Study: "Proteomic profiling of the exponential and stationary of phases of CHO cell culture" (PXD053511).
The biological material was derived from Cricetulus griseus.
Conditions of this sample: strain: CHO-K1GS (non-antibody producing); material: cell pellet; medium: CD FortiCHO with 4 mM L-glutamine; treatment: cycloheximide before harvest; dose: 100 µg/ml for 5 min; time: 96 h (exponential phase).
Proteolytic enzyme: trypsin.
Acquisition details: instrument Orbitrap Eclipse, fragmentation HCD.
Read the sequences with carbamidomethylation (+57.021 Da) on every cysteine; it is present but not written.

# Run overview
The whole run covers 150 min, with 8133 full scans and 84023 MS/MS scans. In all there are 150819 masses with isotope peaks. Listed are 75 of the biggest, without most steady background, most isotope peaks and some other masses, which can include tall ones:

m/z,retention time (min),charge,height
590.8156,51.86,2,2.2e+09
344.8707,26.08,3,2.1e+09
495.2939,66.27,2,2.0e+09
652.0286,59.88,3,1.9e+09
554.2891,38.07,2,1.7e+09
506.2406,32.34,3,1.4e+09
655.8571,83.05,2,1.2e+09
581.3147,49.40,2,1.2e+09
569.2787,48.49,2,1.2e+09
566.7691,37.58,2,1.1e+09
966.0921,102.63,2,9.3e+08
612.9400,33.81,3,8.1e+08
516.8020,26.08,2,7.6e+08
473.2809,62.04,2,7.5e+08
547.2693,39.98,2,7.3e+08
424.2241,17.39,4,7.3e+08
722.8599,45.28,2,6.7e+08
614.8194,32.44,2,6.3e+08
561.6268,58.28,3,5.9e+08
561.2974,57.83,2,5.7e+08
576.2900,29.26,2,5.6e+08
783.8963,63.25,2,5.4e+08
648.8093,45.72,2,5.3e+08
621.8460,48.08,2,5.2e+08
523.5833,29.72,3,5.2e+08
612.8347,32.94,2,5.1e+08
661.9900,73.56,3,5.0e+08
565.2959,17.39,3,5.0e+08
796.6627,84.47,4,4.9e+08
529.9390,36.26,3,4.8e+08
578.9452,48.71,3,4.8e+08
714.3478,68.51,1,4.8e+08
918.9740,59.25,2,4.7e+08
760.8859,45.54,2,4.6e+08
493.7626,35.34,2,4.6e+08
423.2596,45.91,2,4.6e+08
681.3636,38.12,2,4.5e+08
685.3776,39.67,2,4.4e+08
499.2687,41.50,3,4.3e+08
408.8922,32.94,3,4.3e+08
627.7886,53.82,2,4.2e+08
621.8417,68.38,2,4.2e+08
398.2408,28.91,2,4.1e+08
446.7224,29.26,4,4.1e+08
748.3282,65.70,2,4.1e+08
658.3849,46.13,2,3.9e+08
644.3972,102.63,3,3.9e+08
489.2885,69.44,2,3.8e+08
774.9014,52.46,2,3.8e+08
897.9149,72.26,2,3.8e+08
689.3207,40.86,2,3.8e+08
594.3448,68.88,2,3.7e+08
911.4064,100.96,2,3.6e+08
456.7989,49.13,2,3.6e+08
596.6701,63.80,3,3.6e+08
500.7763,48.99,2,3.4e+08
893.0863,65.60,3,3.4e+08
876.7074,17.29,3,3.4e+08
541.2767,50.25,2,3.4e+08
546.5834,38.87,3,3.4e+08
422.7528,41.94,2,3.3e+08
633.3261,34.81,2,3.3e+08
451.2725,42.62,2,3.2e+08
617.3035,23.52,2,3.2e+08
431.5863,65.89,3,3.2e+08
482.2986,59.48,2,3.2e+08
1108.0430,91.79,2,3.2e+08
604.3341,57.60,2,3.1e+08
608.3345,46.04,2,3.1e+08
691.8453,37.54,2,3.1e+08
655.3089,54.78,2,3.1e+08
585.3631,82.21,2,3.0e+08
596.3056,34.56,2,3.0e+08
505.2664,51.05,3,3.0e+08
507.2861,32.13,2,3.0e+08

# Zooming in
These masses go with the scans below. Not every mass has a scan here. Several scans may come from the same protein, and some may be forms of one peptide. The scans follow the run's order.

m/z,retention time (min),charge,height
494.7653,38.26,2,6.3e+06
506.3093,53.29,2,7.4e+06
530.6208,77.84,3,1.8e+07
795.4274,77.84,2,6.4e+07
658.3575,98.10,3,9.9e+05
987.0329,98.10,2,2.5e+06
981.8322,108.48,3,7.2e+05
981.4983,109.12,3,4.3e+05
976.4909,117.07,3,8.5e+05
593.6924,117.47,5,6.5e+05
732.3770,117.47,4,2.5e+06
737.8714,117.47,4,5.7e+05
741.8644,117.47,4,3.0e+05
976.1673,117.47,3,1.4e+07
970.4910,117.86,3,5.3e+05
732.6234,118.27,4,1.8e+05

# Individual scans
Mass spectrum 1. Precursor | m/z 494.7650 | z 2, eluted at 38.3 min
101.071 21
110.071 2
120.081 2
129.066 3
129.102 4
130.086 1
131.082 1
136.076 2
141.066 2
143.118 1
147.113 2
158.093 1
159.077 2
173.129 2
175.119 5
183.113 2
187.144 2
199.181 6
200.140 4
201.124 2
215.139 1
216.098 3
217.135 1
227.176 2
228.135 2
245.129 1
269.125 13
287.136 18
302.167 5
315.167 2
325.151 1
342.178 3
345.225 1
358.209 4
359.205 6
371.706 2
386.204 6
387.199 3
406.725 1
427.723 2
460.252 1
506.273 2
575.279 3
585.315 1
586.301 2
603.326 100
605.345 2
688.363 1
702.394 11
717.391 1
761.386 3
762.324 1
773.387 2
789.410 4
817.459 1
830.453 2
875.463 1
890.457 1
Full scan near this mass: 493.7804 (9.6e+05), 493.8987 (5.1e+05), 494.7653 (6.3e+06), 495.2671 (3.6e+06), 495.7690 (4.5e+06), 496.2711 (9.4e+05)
Match: ASQVPFPSR
Assignment confidence: 0.99
Annotation: 101.07 imm(Q), 120.08 imm(F), 131.08 a2, 141.07 b2-H2O, 158.09 y1-NH3, 159.08 b2, 175.12 y1, 200.14 QV-CO internal, 216.10 SQ internal, 217.14 PF-CO internal, 228.14 QV internal, 245.13 PF internal, 269.13 b3-H2O, 287.14 b3, 302.17 y5++, 315.17 SQV internal, 342.18 y3-NH3, 358.21 a4, 359.21 y3, 386.20 b4, 406.73 y7-H2O++, 506.27 y4, 585.32 y5-H2O, 586.30 y5-NH3, 603.33 y5, 702.39 y6, 830.45 y7

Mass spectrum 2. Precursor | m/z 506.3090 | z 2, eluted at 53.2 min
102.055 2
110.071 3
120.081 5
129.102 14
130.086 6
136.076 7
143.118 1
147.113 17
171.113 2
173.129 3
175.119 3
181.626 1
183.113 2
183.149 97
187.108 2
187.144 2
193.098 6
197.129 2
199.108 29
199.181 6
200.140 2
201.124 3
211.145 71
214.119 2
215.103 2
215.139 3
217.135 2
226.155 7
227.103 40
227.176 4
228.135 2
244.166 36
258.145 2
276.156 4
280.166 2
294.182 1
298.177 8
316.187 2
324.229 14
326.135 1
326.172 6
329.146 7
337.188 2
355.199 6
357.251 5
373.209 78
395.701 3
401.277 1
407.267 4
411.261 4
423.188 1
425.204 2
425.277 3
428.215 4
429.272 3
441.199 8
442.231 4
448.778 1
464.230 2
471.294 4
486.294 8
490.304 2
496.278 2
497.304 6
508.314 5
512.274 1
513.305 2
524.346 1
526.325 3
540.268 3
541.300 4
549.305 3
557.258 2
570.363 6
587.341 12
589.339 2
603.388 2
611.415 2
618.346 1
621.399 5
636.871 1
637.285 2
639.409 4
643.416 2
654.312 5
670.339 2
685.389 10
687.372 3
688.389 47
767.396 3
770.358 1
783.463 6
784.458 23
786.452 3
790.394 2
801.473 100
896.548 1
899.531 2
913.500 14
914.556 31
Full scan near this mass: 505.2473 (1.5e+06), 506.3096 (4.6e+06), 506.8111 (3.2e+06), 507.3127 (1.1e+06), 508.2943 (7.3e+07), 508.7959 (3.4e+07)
Match: PLLTTLPEK
Assignment confidence: 0.99
Annotation: 102.06 imm(E), 129.10 y1-H2O, 130.09 y1-NH3, 147.11 y1, 183.15 a2, 187.14 LT-CO internal, 197.13 LT-H2O internal, 199.11 PE-CO internal, 199.18 LL-CO internal, 211.15 b2, 215.14 LT internal, 227.10 PE internal, 227.18 LL internal, 258.15 y2-H2O, 276.16 y2, 298.18 LTT-H2O internal, 316.19 LTT internal, 324.23 b3, 355.20 y3-H2O, 373.21 y3, 407.27 b4-H2O, 425.28 b4, 429.27 LLTT internal, 448.78 y8-H2O++, 486.29 y4, 497.30 precursor-H2O++, 508.31 b5-H2O, 526.33 b5, 587.34 y5, 611.42 a6, 621.40 b6-H2O, 639.41 b6, 688.39 y6, 783.46 y7-H2O, 801.47 y7, 896.55 y8-H2O, 914.56 y8

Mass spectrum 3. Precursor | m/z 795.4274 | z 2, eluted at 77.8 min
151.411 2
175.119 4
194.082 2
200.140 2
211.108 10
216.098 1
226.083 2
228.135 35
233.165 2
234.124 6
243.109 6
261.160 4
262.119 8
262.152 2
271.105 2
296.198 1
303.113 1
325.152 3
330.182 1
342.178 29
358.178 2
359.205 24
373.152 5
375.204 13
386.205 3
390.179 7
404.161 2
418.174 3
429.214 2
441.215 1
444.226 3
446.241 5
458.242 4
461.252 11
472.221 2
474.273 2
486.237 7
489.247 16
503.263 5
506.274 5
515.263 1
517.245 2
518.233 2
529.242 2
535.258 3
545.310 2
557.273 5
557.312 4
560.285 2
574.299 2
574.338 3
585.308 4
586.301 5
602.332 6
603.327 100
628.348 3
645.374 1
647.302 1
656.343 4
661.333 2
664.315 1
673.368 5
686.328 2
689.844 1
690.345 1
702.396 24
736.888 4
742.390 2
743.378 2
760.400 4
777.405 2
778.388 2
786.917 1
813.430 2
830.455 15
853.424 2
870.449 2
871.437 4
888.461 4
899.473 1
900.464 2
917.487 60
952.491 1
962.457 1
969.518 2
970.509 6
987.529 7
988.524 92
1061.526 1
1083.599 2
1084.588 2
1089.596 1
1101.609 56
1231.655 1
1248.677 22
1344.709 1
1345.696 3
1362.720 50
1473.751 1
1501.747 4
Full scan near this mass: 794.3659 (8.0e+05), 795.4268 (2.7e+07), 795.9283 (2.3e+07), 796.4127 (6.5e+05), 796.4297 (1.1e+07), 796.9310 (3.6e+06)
Relative to scan 1, the neutral mass is about 601.32 Da heavier. Recurring here: that scan's y1, y3, y4, y5, y6 and y7. Moved by the same mass: that scan's b2 to 760.40 (b7 here), b3 to 888.46 (b8 here), b4 to 987.53 (b9 here).
Match: VQNFLASQVPFPSR
Assignment confidence: 0.99
Annotation: 175.12 y1, 200.14 a2, 211.11 b2-NH3, 216.10 SQ internal, 228.14 b2, 233.17 FL-CO internal, 234.12 NF-CO internal, 243.11 QN internal, 261.16 FL internal, 262.12 NF internal, 262.15 y2, 325.15 b3-NH3, 342.18 b3, 359.21 y3, 375.20 NFL internal, 386.21 ASQV internal, 390.18 QNF internal, 429.21 PFPS internal, 446.24 NFLA internal, 461.25 a4, 472.22 b4-NH3, 489.25 b4, 503.26 QNFL internal, 506.27 y4, 574.34 a5, 585.31 b5-NH3, 586.30 y5-NH3, 602.33 b5, 603.33 y5, 645.37 a6, 656.34 b6-NH3, 673.37 b6, 702.40 y6, 736.89 y13-H2O++, 742.39 b7-H2O, 743.38 b7-NH3, 760.40 b7, 786.92 precursor-NH3++, 813.43 y7-NH3, 830.46 y7, 870.45 b8-H2O, 871.44 b8-NH3, 888.46 b8, 899.47 y8-H2O, 900.46 y8-NH3, 917.49 y8, 969.52 b9-H2O, 970.51 b9-NH3, 987.53 b9, 988.52 y9, 1083.60 y10-H2O, 1084.59 b10, 1101.61 y10, 1231.66 b11, 1248.68 y11, 1344.71 y12-H2O, 1345.70 y12-NH3, 1362.72 y12, 1473.75 y13-NH3

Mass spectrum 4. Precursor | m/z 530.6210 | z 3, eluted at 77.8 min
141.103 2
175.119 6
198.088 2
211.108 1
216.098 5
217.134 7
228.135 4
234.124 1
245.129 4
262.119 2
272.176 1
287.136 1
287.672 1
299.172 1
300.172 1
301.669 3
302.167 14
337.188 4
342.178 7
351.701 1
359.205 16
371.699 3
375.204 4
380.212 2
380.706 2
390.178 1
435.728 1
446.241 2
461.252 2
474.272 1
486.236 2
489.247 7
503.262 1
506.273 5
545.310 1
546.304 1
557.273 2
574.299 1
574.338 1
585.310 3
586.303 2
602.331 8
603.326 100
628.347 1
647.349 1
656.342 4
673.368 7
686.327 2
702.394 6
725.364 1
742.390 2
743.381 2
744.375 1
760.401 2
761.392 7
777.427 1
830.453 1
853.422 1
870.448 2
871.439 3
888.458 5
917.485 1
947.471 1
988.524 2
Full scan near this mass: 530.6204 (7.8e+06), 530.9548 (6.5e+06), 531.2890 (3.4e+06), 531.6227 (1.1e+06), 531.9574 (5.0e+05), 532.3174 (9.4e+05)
Same neutral mass as scan 3, at another charge and at about the same time. The peaks in common include that scan's y1, y3, y4, y5, y6, y7, y8 and y9.
Match: VQNFLASQVPFPSR
Assignment confidence: 0.99
Annotation: 175.12 y1, 198.09 SQ-H2O internal, 211.11 b2-NH3, 216.10 SQ internal, 217.13 PF-CO internal, 228.14 b2, 234.12 NF-CO internal, 245.13 PF internal, 262.12 NF internal, 287.14 ASQ internal, 302.17 y5++, 342.18 b3, 351.70 y6++, 359.21 y3, 375.20 NFL internal, 390.18 QNF internal, 446.24 NFLA internal, 461.25 a4, 489.25 b4, 503.26 QNFL internal, 506.27 y4, 574.34 a5, 585.31 b5-NH3, 586.30 y5-NH3, 602.33 b5, 603.33 y5, 656.34 b6-NH3, 673.37 b6, 702.39 y6, 742.39 b7-H2O, 743.38 b7-NH3, 760.40 b7, 830.45 y7, 870.45 b8-H2O, 871.44 b8-NH3, 888.46 b8, 917.49 y8, 988.52 y9

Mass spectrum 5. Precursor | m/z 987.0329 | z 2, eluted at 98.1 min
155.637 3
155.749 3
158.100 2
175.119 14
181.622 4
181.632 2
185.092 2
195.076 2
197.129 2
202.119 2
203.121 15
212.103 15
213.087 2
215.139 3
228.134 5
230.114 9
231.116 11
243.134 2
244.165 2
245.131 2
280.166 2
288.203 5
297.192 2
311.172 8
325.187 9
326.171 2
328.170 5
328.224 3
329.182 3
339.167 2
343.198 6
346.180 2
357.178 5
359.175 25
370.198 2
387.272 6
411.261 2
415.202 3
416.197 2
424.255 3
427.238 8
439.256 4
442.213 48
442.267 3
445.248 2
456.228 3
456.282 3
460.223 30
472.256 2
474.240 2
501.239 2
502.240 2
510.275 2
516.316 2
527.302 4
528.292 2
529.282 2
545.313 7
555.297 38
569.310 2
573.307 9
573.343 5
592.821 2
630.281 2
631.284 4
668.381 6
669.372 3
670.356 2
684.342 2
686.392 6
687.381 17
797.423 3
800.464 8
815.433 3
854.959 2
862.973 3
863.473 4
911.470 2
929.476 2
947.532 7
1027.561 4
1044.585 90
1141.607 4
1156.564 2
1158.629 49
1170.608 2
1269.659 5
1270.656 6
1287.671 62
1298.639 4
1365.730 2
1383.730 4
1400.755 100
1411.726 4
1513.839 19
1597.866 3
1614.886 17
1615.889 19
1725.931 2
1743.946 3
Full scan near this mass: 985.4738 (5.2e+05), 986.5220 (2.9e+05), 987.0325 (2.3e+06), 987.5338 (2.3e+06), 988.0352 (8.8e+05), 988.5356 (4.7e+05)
Match: MVQTIIENPFLNGEVIR
Assignment confidence: 0.99
Annotation: 175.12 y1, 197.13 TI-H2O internal, 202.12 QT-CO internal, 203.12 a2, 212.10 NP internal, 215.14 TI internal, 228.13 VQ internal, 230.11 QT internal, 231.12 b2, 243.13 IE internal, 245.13 PF internal, 288.20 y2, 311.17 VQT-H2O internal, 325.19 QTI-H2O internal, 328.22 TII internal, 329.18 VQT internal, 339.17 IEN-H2O internal, 343.20 QTI internal, 357.18 IEN internal, 359.18 b3, 387.27 y3, 442.21 b4-H2O, 442.27 VQTI internal, 456.28 QTII internal, 460.22 b4, 472.26 NPFL internal, 516.32 y4, 545.31 a5, 555.30 b5-H2O, 573.31 b5, 668.38 b6-H2O, 670.36 y6-NH3, 686.39 b6, 687.38 y6, 797.42 b7-H2O, 800.46 y7, 815.43 b7, 862.97 y15-H2O++, 863.47 y15-H2O++ 13C, 911.47 b8-H2O, 929.48 b8, 947.53 y8, 1027.56 y9-NH3, 1044.59 y9, 1141.61 y10-NH3, 1156.56 b10-NH3, 1158.63 y10, 1269.66 b11-NH3, 1270.66 y11-NH3, 1287.67 y11, 1383.73 y12-NH3, 1400.76 y12, 1513.84 y13, 1597.87 y14-NH3, 1614.89 y14, 1615.89 y14 13C, 1725.93 y15-NH3

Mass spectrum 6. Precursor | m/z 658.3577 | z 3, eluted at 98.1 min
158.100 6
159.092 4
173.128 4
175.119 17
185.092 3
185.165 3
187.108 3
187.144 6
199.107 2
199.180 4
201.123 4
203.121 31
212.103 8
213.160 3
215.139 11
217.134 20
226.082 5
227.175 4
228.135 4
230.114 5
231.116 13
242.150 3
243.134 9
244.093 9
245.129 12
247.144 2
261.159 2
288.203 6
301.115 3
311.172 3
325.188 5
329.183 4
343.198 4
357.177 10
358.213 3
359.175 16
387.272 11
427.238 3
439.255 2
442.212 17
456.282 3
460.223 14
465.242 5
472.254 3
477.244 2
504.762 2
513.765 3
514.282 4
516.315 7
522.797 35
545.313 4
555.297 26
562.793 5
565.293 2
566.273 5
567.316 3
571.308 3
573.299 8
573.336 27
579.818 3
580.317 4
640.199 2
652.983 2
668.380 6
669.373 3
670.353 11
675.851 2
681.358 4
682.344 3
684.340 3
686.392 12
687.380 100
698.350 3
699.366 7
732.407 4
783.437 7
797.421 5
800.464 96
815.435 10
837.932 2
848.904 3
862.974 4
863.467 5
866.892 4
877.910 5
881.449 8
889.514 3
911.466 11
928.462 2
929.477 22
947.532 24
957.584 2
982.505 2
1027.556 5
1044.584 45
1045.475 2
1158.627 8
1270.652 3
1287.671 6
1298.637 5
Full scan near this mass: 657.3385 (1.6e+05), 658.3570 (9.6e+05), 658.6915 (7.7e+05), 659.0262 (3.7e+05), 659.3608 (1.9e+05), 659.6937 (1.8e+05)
Same neutral mass as scan 5, at another charge and at about the same time. The peaks in common include that scan's y3, y4, y6, y7, y8, y9, y10 and y11.
Match: MVQTIIENPFLNGEVIR
Assignment confidence: 0.99
Annotation: 175.12 y1, 185.17 VI-CO internal, 187.14 TI-CO internal, 199.18 II-CO internal, 203.12 a2, 212.10 NP internal, 213.16 VI internal, 215.14 TI internal, 217.13 PF-CO internal, 226.08 EN-H2O internal, 227.18 II internal, 228.14 VQ internal, 230.11 QT internal, 231.12 b2, 243.13 IE internal, 244.09 EN internal, 245.13 PF internal, 261.16 FL internal, 288.20 y2, 301.12 NGE internal, 311.17 VQT-H2O internal, 325.19 QTI-H2O internal, 329.18 VQT internal, 343.20 QTI internal, 357.18 IEN internal, 358.21 PFL internal, 359.18 b3, 387.27 y3, 442.21 b4-H2O, 456.28 QTII internal, 460.22 b4, 472.25 NPFL internal, 514.28 y9-NH3++, 516.32 y4, 522.80 y9++, 555.30 b5-H2O, 571.31 y10-NH3++, 573.34 y5, 579.82 y10++, 580.32 y10++ 13C, 668.38 b6-H2O, 670.35 y6-NH3, 686.39 b6, 687.38 y6, 783.44 y7-NH3, 797.42 b7-H2O, 800.46 y7, 815.44 b7, 862.97 y15-H2O++, 863.47 y15-NH3++, 911.47 b8-H2O, 929.48 b8, 947.53 y8, 1027.56 y9-NH3, 1044.58 y9, 1158.63 y10, 1270.65 y11-NH3, 1287.67 y11

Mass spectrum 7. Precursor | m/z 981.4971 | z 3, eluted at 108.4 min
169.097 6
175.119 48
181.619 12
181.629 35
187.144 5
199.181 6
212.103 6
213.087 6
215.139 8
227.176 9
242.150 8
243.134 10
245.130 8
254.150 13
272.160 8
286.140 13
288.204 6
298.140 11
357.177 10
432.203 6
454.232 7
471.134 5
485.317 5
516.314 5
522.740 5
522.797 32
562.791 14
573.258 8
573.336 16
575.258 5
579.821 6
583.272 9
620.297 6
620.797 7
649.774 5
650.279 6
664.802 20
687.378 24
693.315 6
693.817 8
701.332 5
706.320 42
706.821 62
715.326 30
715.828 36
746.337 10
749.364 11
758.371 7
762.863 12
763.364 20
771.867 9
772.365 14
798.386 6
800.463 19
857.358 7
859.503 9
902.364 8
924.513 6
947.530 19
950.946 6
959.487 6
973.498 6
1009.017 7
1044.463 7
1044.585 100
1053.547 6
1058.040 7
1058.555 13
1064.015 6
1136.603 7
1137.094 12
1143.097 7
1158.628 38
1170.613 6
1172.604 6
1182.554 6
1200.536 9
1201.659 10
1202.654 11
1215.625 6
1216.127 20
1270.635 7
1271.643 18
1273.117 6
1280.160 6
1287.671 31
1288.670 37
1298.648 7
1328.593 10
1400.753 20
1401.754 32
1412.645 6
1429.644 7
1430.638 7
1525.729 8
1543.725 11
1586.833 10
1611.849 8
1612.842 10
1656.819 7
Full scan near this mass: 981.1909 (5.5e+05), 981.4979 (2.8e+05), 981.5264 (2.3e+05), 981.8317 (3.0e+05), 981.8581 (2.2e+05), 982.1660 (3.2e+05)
Relative to scan 6, this peptide measures about 969.42 Da heavier. Recurring here: scan 6's y6, y7, y8, y9, y9++, y10, y10++ and y11. Shifted by that mass: that scan's b2 to 1200.54 (b11 here), b3 to 1328.59 (b12 here), b4 to 1429.64 (b13 here).
Match: LGDPAEYAHM[Oxidation]VQTIIENPFLNGEVIR
Assignment confidence: 0.99
Annotation: 169.10 PA internal, 175.12 y1, 187.14 TI-CO internal, 199.18 II-CO internal, 212.10 NP internal, 213.09 DP internal, 215.14 TI internal, 227.18 II internal, 243.13 IE internal, 245.13 PF internal, 286.14 b3, 288.20 y2, 298.14 PAE internal, 357.18 IEN internal, 454.23 b5, 516.31 y4, 522.80 y9++, 573.34 y5, 579.82 y10++, 583.27 b6, 664.80 b12++, 687.38 y6, 706.32 b13-H2O++, 706.82 b13-H2O++ 13C, 715.33 b13++, 715.83 b13++ 13C, 746.34 b7, 762.86 b14-H2O++, 763.36 b14-H2O++ 13C, 771.87 b14++, 772.37 b14++ 13C, 800.46 y7, 947.53 y8, 1044.59 y9, 1158.63 y10, 1200.54 b11, 1270.64 y11-NH3, 1271.64 y22-H2O++, 1287.67 y11, 1288.67 y11 13C, 1328.59 b12, 1400.75 y12, 1401.75 y12 13C, 1429.64 b13, 1430.64 b13 13C

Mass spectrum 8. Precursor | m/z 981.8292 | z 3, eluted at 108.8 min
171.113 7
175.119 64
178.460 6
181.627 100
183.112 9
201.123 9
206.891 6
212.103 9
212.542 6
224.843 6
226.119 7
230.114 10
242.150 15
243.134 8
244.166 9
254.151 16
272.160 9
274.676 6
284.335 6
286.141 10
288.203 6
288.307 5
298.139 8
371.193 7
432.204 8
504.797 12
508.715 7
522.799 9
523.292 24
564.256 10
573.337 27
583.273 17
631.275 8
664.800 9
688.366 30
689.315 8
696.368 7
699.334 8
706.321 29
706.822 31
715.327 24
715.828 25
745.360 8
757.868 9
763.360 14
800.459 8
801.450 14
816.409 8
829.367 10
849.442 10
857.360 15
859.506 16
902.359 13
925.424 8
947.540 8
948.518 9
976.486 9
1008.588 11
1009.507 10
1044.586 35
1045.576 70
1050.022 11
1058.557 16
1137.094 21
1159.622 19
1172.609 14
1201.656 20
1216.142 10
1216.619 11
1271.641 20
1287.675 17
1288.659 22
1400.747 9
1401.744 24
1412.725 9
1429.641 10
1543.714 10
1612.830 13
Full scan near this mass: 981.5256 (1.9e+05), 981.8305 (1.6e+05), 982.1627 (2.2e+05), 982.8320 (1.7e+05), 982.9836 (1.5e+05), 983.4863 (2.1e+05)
Against scan 7, this peptide measures about 1.00 Da heavier. The peaks in common include scan 7's b3, b6, b12++, b13, b13++, y1, y2 and y5. Shifted by that mass, divided by the ion's charge: scan 7's y6 to 688.37, y7 to 801.45, y8 to 948.52, y9 to 1045.58, y9++ to 523.29.
Match: LGDPAEYAHM[Oxidation]VQTIIENPFLN[Deamidated]GEVIR
Assignment confidence: 0.95
Annotation: 171.11 b2, 175.12 y1, 212.10 NP internal, 230.11 QT internal, 243.13 IE internal, 286.14 b3, 288.20 y2, 298.14 PAE internal, 523.29 y9++, 573.34 y5, 583.27 b6, 664.80 b12++, 688.37 y6, 706.32 b13-H2O++, 706.82 b13-NH3++, 715.33 b13++, 715.83 b13++ 13C, 763.36 b14-NH3++, 801.45 y7, 948.52 y8, 1045.58 y9, 1159.62 y10, 1271.64 y11-NH3, 1288.66 y11, 1401.74 y12, 1429.64 b13

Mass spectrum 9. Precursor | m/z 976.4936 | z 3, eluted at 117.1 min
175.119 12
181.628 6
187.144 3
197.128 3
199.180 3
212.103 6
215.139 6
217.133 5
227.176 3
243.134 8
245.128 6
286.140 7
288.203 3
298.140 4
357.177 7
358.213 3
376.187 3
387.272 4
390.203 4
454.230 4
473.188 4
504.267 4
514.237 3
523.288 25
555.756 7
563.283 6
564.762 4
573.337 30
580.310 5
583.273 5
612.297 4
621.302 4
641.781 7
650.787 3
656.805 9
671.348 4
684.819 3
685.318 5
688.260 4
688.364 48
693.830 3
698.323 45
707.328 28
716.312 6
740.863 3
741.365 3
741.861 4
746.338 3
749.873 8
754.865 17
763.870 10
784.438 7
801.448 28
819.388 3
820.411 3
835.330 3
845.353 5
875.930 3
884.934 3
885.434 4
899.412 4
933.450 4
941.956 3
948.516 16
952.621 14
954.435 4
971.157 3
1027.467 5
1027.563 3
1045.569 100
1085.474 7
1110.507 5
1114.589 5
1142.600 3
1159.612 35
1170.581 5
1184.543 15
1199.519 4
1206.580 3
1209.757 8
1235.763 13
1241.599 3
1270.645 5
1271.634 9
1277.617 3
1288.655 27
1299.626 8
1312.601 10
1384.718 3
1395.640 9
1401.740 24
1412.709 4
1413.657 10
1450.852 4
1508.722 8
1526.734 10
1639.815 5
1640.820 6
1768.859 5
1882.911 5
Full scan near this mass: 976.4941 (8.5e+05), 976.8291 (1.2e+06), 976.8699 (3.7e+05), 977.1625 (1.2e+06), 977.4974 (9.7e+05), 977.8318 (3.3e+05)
Relative to scan 8, the neutral mass is about 16.01 Da lighter. Shared peaks include scan 8's y6, y7, y8, y9, y9++, y10, y11 and y12. Moved by the same mass, divided by the ion's charge: that scan's b12++ to 656.81, b13 to 1413.66, b13++ to 707.33.
Match: LGDPAEYAHMVQTIIENPFLN[Deamidated]GEVIR
Assignment confidence: 0.99
Annotation: 175.12 y1, 187.14 TI-CO internal, 197.13 TI-H2O internal, 199.18 II-CO internal, 212.10 NP internal, 215.14 TI internal, 217.13 PF-CO internal, 227.18 II internal, 243.13 IE internal, 245.13 PF internal, 286.14 b3, 288.20 y2, 298.14 PAE internal, 357.18 IEN internal, 358.21 PFL internal, 376.19 FLN[Deamidated] internal, 387.27 y3, 454.23 b5, 523.29 y9++, 573.34 y5, 580.31 y10++, 583.27 b6, 656.81 b12++, 688.36 y6, 698.32 b13-H2O++, 707.33 b13++, 746.34 b7, 754.87 b14-H2O++, 763.87 b14++, 801.45 y7, 820.41 b15++, 875.93 b16-H2O++, 884.93 b16++, 885.43 b16++ 13C, 933.45 b17-NH3++, 941.96 b17++, 948.52 y8, 954.44 b9, 1027.56 y9-H2O, 1045.57 y9, 1085.47 b10, 1159.61 y10, 1184.54 b11, 1206.58 b22++, 1270.65 y11-H2O, 1271.63 y11-NH3, 1288.66 y11, 1312.60 b12, 1384.72 y12-NH3, 1395.64 b13-H2O, 1401.74 y12, 1413.66 b13, 1508.72 b14-H2O, 1526.73 b14, 1639.82 b15, 1640.82 b15 13C, 1768.86 b16, 1882.91 b17

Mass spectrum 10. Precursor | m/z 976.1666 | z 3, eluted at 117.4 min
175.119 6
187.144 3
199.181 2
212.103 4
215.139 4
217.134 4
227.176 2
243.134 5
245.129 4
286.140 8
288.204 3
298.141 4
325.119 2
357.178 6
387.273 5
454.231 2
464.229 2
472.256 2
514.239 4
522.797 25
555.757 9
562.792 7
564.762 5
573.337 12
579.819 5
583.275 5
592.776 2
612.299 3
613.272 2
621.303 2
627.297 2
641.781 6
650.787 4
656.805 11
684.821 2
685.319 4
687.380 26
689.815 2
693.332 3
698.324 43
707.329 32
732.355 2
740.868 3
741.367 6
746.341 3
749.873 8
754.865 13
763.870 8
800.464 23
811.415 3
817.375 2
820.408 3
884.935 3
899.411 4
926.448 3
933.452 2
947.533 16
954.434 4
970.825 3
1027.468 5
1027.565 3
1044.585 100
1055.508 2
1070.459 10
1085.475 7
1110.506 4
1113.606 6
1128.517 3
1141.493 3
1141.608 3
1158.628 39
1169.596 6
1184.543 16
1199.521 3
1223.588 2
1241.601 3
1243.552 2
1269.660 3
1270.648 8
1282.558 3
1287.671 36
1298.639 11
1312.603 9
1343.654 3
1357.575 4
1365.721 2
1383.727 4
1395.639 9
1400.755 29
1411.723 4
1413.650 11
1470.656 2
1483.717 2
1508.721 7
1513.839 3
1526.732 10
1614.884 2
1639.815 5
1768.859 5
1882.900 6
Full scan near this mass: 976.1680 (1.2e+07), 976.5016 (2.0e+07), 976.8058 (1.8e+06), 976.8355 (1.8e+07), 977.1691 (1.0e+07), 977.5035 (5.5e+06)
Relative to scan 9, the neutral mass is about 0.98 Da lighter. The peaks in common include scan 9's b15++, b16, b16++, b17, y1, y2, y3 and y5. Shifted by that mass, divided by the ion's charge: scan 9's y6 to 687.38, y7 to 800.46, y8 to 947.53, y9 to 1044.59, y9++ to 522.80.
Match: LGDPAEYAHMVQTIIENPFLNGEVIR
Assignment confidence: 0.99
Annotation: 175.12 y1, 187.14 TI-CO internal, 199.18 II-CO internal, 212.10 NP internal, 215.14 TI internal, 217.13 PF-CO internal, 227.18 II internal, 243.13 IE internal, 245.13 PF internal, 286.14 b3, 288.20 y2, 298.14 PAE internal, 357.18 IEN internal, 387.27 y3, 454.23 b5, 472.26 NPFL internal, 522.80 y9++, 573.34 y5, 579.82 y10++, 583.28 b6, 592.78 b11++, 656.81 b12++, 687.38 y6, 698.32 b13-H2O++, 707.33 b13++, 746.34 b7, 754.87 b14-H2O++, 763.87 b14++, 800.46 y7, 811.42 b15-H2O++, 817.38 b8, 820.41 b15++, 884.94 b16++, 947.53 y8, 954.43 b9, 1027.57 y9-NH3, 1044.59 y9, 1055.51 b19-NH3++, 1085.48 b10, 1141.61 y10-NH3, 1158.63 y10, 1184.54 b11, 1269.66 y11-H2O, 1270.65 y11-NH3, 1287.67 y11, 1312.60 b12, 1383.73 y12-NH3, 1395.64 b13-H2O, 1400.76 y12, 1413.65 b13, 1508.72 b14-H2O, 1513.84 y13, 1526.73 b14, 1614.88 y14, 1639.82 b15, 1768.86 b16, 1882.90 b17

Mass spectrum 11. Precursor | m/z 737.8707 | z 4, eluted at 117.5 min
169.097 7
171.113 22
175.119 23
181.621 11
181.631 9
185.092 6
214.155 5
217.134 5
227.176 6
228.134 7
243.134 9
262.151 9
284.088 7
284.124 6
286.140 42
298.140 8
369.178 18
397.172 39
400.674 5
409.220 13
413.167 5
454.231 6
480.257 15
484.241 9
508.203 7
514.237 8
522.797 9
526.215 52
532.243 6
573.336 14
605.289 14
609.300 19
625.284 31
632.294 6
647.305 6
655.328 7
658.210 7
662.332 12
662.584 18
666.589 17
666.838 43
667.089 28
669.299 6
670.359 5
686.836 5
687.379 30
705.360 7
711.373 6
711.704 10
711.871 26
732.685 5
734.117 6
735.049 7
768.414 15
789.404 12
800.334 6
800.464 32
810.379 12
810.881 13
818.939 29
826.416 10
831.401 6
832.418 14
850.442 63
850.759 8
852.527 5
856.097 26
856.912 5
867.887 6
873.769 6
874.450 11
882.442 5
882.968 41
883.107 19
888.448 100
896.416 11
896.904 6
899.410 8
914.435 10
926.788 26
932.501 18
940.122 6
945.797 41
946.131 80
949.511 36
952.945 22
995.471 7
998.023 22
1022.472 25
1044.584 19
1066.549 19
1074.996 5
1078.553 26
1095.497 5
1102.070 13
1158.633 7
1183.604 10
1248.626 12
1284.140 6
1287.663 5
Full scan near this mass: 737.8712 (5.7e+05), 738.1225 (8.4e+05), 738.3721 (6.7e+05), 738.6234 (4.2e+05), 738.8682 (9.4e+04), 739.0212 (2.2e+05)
Relative to scan 10, this peptide measures about 21.98 Da heavier. Recurring here: scan 10's b5, y1, y5, y6, y7, y9, y9++ and y10.
Match: LGDPAEYAHMVQTIIENPFLNGEVIR + a sodium ion in place of a proton (+21.982 Da) (site open)
Assignment confidence: 0.90
Annotation: 169.10 PA internal, 171.11 b2, 175.12 y1, 227.18 II internal, 228.13 VQ internal, 284.12 DPA internal, 286.14 b3, 298.14 PAE internal, 413.17 DPAE internal, 454.23 b5, 522.80 y9++, 532.24 PAEYA internal, 573.34 y5, 655.33 y11++, 666.59 y23++++, 666.84 y23++++ 13C, 667.09 y23++++ 13C2, 669.30 PAEYAH internal, 670.36 y6-NH3, 687.38 y6, 711.37 y18+++, 711.70 y18+++ 13C, 711.87 y12++, 735.05 y19+++, 768.41 y13++, 789.40 y20+++, 800.46 y7, 818.94 y14++, 832.42 y21+++, 856.10 y22+++, 874.45 y15-NH3++, 882.97 y15++, 888.45 y23+++, 926.79 y24+++, 932.50 y16++, 945.80 y25+++, 946.13 y25+++ 13C, 952.95 b17++, 998.02 y17++, 1044.58 y9, 1066.55 y18++, 1102.07 y19++, 1158.63 y10, 1183.60 y20++

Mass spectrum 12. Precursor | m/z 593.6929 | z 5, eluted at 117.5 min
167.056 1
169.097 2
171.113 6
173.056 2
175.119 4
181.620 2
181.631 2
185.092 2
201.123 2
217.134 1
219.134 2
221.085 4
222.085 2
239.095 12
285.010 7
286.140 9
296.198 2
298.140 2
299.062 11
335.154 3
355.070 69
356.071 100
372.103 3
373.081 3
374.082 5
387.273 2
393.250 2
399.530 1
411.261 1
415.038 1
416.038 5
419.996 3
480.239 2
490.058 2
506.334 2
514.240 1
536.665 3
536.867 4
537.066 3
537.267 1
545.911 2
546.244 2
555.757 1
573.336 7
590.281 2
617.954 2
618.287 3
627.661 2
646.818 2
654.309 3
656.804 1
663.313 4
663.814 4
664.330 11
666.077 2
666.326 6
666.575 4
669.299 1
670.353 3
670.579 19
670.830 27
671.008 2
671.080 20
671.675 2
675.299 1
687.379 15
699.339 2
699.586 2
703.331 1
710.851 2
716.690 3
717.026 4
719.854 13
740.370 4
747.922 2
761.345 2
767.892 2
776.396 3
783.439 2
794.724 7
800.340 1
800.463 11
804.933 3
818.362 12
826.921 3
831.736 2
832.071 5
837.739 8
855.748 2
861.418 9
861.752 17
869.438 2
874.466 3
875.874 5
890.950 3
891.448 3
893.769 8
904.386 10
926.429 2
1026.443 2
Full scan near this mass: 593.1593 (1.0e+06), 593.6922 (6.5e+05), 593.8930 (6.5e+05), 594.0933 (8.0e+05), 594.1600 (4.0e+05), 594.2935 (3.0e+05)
Relative to scan 10, this peptide measures about 37.95 Da heavier. Shared peaks include that scan's b3, b12++, y1, y3, y5, y6 and y7.
Match: LGDPAEYAHMVQTIIENPFLNGEVIR plus a calcium ion in place of two protons (+37.947 Da), site not determined
Assignment confidence: 0.90
Annotation: 171.11 b2, 175.12 y1, 286.14 b3, 298.14 PAE internal, 387.27 y3, 536.67 y23^5, 536.87 y23^5 13C, 537.07 y23^5 13C2, 537.27 y23^5 13C3, 573.34 y5, 590.28 precursor-NH3^5, 654.31 y11-H2O++, 656.80 b12++, 663.31 y11++, 663.81 y11++ 13C, 669.30 PAEYAH internal, 670.35 y6-NH3, 687.38 y6, 710.85 y12-H2O++, 716.69 y18+++, 717.03 y18+++ 13C, 719.85 y12++, 740.37 y19+++, 776.40 y13++, 783.44 y7-NH3, 794.72 y20+++, 800.46 y7, 826.92 y14++, 837.74 y21+++, 861.42 y22+++, 861.75 y22+++ 13C, 890.95 y15++, 891.45 y15++ 13C, 893.77 y23+++

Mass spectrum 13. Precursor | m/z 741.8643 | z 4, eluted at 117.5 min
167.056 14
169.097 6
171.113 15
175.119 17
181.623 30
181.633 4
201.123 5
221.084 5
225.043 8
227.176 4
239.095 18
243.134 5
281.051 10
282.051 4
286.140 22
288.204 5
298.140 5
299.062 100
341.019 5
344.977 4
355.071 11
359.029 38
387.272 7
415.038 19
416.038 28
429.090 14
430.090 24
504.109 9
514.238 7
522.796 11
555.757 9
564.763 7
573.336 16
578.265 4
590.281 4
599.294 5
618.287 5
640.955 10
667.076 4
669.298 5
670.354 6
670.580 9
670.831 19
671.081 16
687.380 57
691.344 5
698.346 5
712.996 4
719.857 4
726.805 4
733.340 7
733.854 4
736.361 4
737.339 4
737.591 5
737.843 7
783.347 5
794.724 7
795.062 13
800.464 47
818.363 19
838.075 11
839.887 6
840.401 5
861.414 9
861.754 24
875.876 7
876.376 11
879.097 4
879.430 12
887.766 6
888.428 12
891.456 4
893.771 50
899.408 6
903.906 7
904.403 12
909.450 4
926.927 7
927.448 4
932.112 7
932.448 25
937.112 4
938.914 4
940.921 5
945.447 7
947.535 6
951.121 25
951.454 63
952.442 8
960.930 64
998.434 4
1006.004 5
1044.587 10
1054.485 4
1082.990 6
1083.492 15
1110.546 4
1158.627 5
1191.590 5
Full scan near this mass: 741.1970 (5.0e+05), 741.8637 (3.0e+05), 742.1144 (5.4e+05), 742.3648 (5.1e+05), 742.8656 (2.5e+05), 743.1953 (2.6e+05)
The same neutral mass as scan 12, at another charge and at about the same time. Shared peaks include that scan's y3, y5, y6, y7, y12++, y20+++, y22+++ and y23+++.
Match: LGDPAEYAHMVQTIIENPFLNGEVIR with a calcium ion in place of two protons (+37.947 Da); the site is not settled
Assignment confidence: 0.90
Annotation: 171.11 b2, 175.12 y1, 286.14 b3, 288.20 y2, 298.14 PAE internal, 387.27 y3, 522.80 y9++, 573.34 y5, 669.30 PAEYAH internal, 670.35 y6-NH3, 670.58 y23++++, 670.83 y23++++ 13C, 671.08 y23++++ 13C2, 687.38 y6, 719.86 y12++, 794.72 y20+++, 795.06 y20+++ 13C, 800.46 y7, 861.41 y22+++, 861.75 y22+++ 13C, 893.77 y23+++, 903.91 b16++, 904.40 b16++ 13C, 932.11 y24+++, 947.54 y8, 951.12 y25+++, 951.45 y25+++ 13C, 960.93 b17++, 1006.00 y17++, 1044.59 y9, 1082.99 b19++, 1083.49 b19++ 13C, 1158.63 y10, 1191.59 y20++

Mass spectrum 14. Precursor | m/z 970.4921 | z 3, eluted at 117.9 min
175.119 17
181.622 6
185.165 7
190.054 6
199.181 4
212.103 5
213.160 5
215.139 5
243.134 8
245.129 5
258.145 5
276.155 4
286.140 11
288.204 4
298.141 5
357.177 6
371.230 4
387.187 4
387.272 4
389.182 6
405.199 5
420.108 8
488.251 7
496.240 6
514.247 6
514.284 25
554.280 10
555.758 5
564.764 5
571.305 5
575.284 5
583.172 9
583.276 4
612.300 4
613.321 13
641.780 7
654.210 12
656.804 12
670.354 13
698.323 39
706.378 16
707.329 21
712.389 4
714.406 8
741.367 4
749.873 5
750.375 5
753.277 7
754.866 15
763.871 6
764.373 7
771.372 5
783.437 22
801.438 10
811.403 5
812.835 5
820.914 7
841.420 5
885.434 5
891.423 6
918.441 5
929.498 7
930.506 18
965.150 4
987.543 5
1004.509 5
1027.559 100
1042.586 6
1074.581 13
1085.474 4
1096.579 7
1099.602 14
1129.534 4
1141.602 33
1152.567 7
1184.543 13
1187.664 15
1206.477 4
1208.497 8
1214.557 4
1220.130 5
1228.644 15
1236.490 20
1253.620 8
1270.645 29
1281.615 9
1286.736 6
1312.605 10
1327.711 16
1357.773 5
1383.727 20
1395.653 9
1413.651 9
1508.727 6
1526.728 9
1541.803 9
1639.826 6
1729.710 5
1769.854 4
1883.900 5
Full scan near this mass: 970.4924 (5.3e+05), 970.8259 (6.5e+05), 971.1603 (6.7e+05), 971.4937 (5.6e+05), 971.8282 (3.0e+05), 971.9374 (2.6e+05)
Compared with scan 10, this peptide measures about 17.02 Da lighter. Shared peaks include that scan's b13, b13++, b14, b14++, b15, y1, y2 and y3. Shifted by that mass, divided by the ion's charge: scan 10's y6 to 670.35, y7 to 783.44, y8 to 930.51, y9 to 1027.56, y9++ to 514.28.
Match: LGDPAEYAHMVQTIIENPFLN[Ammonia-loss]GEVIR
Assignment confidence: 0.70
Annotation: 175.12 y1, 185.17 VI-CO internal, 212.10 NP internal, 213.16 VI internal, 215.14 TI internal, 243.13 IE internal, 245.13 PF internal, 258.15 a3, 286.14 b3, 288.20 y2, 298.14 PAE internal, 357.18 IEN internal, 387.27 y3, 514.28 y9++, 571.31 y10++, 583.28 b6, 656.80 b12++, 670.35 y6, 698.32 b13-H2O++, 707.33 b13++, 754.87 b14-H2O++, 763.87 b14++, 764.37 b14++ 13C, 783.44 y7, 811.40 b15-H2O++, 930.51 y8, 1027.56 y9, 1085.47 b10, 1141.60 y10, 1184.54 b11, 1253.62 y11-NH3, 1270.65 y11, 1312.61 b12, 1383.73 y12, 1413.65 b13, 1508.73 b14-H2O, 1526.73 b14, 1639.83 b15

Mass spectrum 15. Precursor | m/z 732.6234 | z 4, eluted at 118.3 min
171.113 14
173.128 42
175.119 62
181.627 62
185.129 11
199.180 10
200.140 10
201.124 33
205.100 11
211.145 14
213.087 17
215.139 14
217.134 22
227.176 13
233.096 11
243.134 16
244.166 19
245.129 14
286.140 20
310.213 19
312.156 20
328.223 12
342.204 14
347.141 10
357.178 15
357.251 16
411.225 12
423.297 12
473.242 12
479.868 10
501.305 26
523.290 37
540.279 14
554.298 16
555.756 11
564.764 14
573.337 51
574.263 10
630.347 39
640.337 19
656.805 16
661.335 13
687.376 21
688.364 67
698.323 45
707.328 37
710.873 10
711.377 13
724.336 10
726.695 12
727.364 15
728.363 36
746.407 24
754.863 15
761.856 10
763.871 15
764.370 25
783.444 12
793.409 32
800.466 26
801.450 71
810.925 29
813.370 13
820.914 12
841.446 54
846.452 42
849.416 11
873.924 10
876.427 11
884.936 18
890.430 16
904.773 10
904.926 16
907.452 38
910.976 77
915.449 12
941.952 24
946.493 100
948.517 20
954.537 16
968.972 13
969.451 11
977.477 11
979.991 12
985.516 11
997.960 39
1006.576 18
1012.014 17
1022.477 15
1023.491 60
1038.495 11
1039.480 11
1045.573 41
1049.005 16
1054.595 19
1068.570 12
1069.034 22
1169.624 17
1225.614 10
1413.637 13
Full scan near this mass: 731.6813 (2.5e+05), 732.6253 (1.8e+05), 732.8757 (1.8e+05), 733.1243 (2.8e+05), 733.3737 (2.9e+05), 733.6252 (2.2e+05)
Same neutral mass as scan 9, at another charge. The peaks in common include that scan's b17++, y1, y5, y6, y7, y8, y9 and y9++.
Match: LGDPAEYAHMVQTIIENPFLN[Deamidated]GEVIR
Assignment confidence: 0.90
Annotation: 171.11 b2, 175.12 y1, 286.14 b3, 310.21 TII-H2O internal, 328.22 TII internal, 342.20 EVI internal, 357.18 IEN internal, 473.24 PFLN[Deamidated] internal, 523.29 y9++, 573.34 y5, 656.81 b12++, 661.34 y23++++, 688.36 y6, 698.32 b13-H2O++, 707.33 b13++, 728.36 precursor-NH3++++, 754.86 b14-H2O++, 763.87 b14++, 764.37 b14++ 13C, 783.44 y7-H2O, 801.45 y7, 876.43 b16-NH3++, 884.94 b16++, 941.95 b17++, 948.52 y8, 1045.57 y9, 1413.64 b13

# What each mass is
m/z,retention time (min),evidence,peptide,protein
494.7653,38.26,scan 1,ASQVPFPSR,Hsd17b10
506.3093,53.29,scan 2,PLLTTLPEK,Hsd17b10
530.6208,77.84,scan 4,VQNFLASQVPFPSR,Hsd17b10
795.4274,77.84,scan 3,VQNFLASQVPFPSR,Hsd17b10
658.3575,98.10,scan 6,MVQTIIENPFLNGEVIR,Hsd17b10
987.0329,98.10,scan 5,MVQTIIENPFLNGEVIR,Hsd17b10
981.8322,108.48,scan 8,LGDPAEYAHM[Oxidation]VQTIIENPFLN[Deamidated]GEVIR,Hsd17b10
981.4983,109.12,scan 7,LGDPAEYAHM[Oxidation]VQTIIENPFLNGEVIR,Hsd17b10
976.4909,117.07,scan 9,LGDPAEYAHMVQTIIENPFLN[Deamidated]GEVIR,Hsd17b10
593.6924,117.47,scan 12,"LGDPAEYAHMVQTIIENPFLNGEVIR and a calcium ion in place of two protons (+37.947 Da), position not fixed by the fragments",Hsd17b10
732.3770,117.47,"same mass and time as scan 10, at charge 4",LGDPAEYAHMVQTIIENPFLNGEVIR,Hsd17b10
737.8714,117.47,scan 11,"LGDPAEYAHMVQTIIENPFLNGEVIR plus a sodium ion in place of a proton (+21.982 Da), site not determined",Hsd17b10
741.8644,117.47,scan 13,"LGDPAEYAHMVQTIIENPFLNGEVIR plus a calcium ion in place of two protons (+37.947 Da), site not determined",Hsd17b10
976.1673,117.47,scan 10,LGDPAEYAHMVQTIIENPFLNGEVIR,Hsd17b10
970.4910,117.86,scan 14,LGDPAEYAHMVQTIIENPFLN[Ammonia-loss]GEVIR (uncertain),"Hsd17b10, if the peptide is right"
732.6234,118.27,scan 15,LGDPAEYAHMVQTIIENPFLN[Deamidated]GEVIR,Hsd17b10

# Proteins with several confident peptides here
- Scans 1, 2, 3, 4, 5, 6, 7, 8, 9, 10, 11, 12, 13 and 15: 5 peptides of 3-hydroxyacyl-CoA dehydrogenase type-2 (Hsd17b10, G3H7U0). These scans cover residues 204-252 of its 261 residues. Scan 14 may belong here too.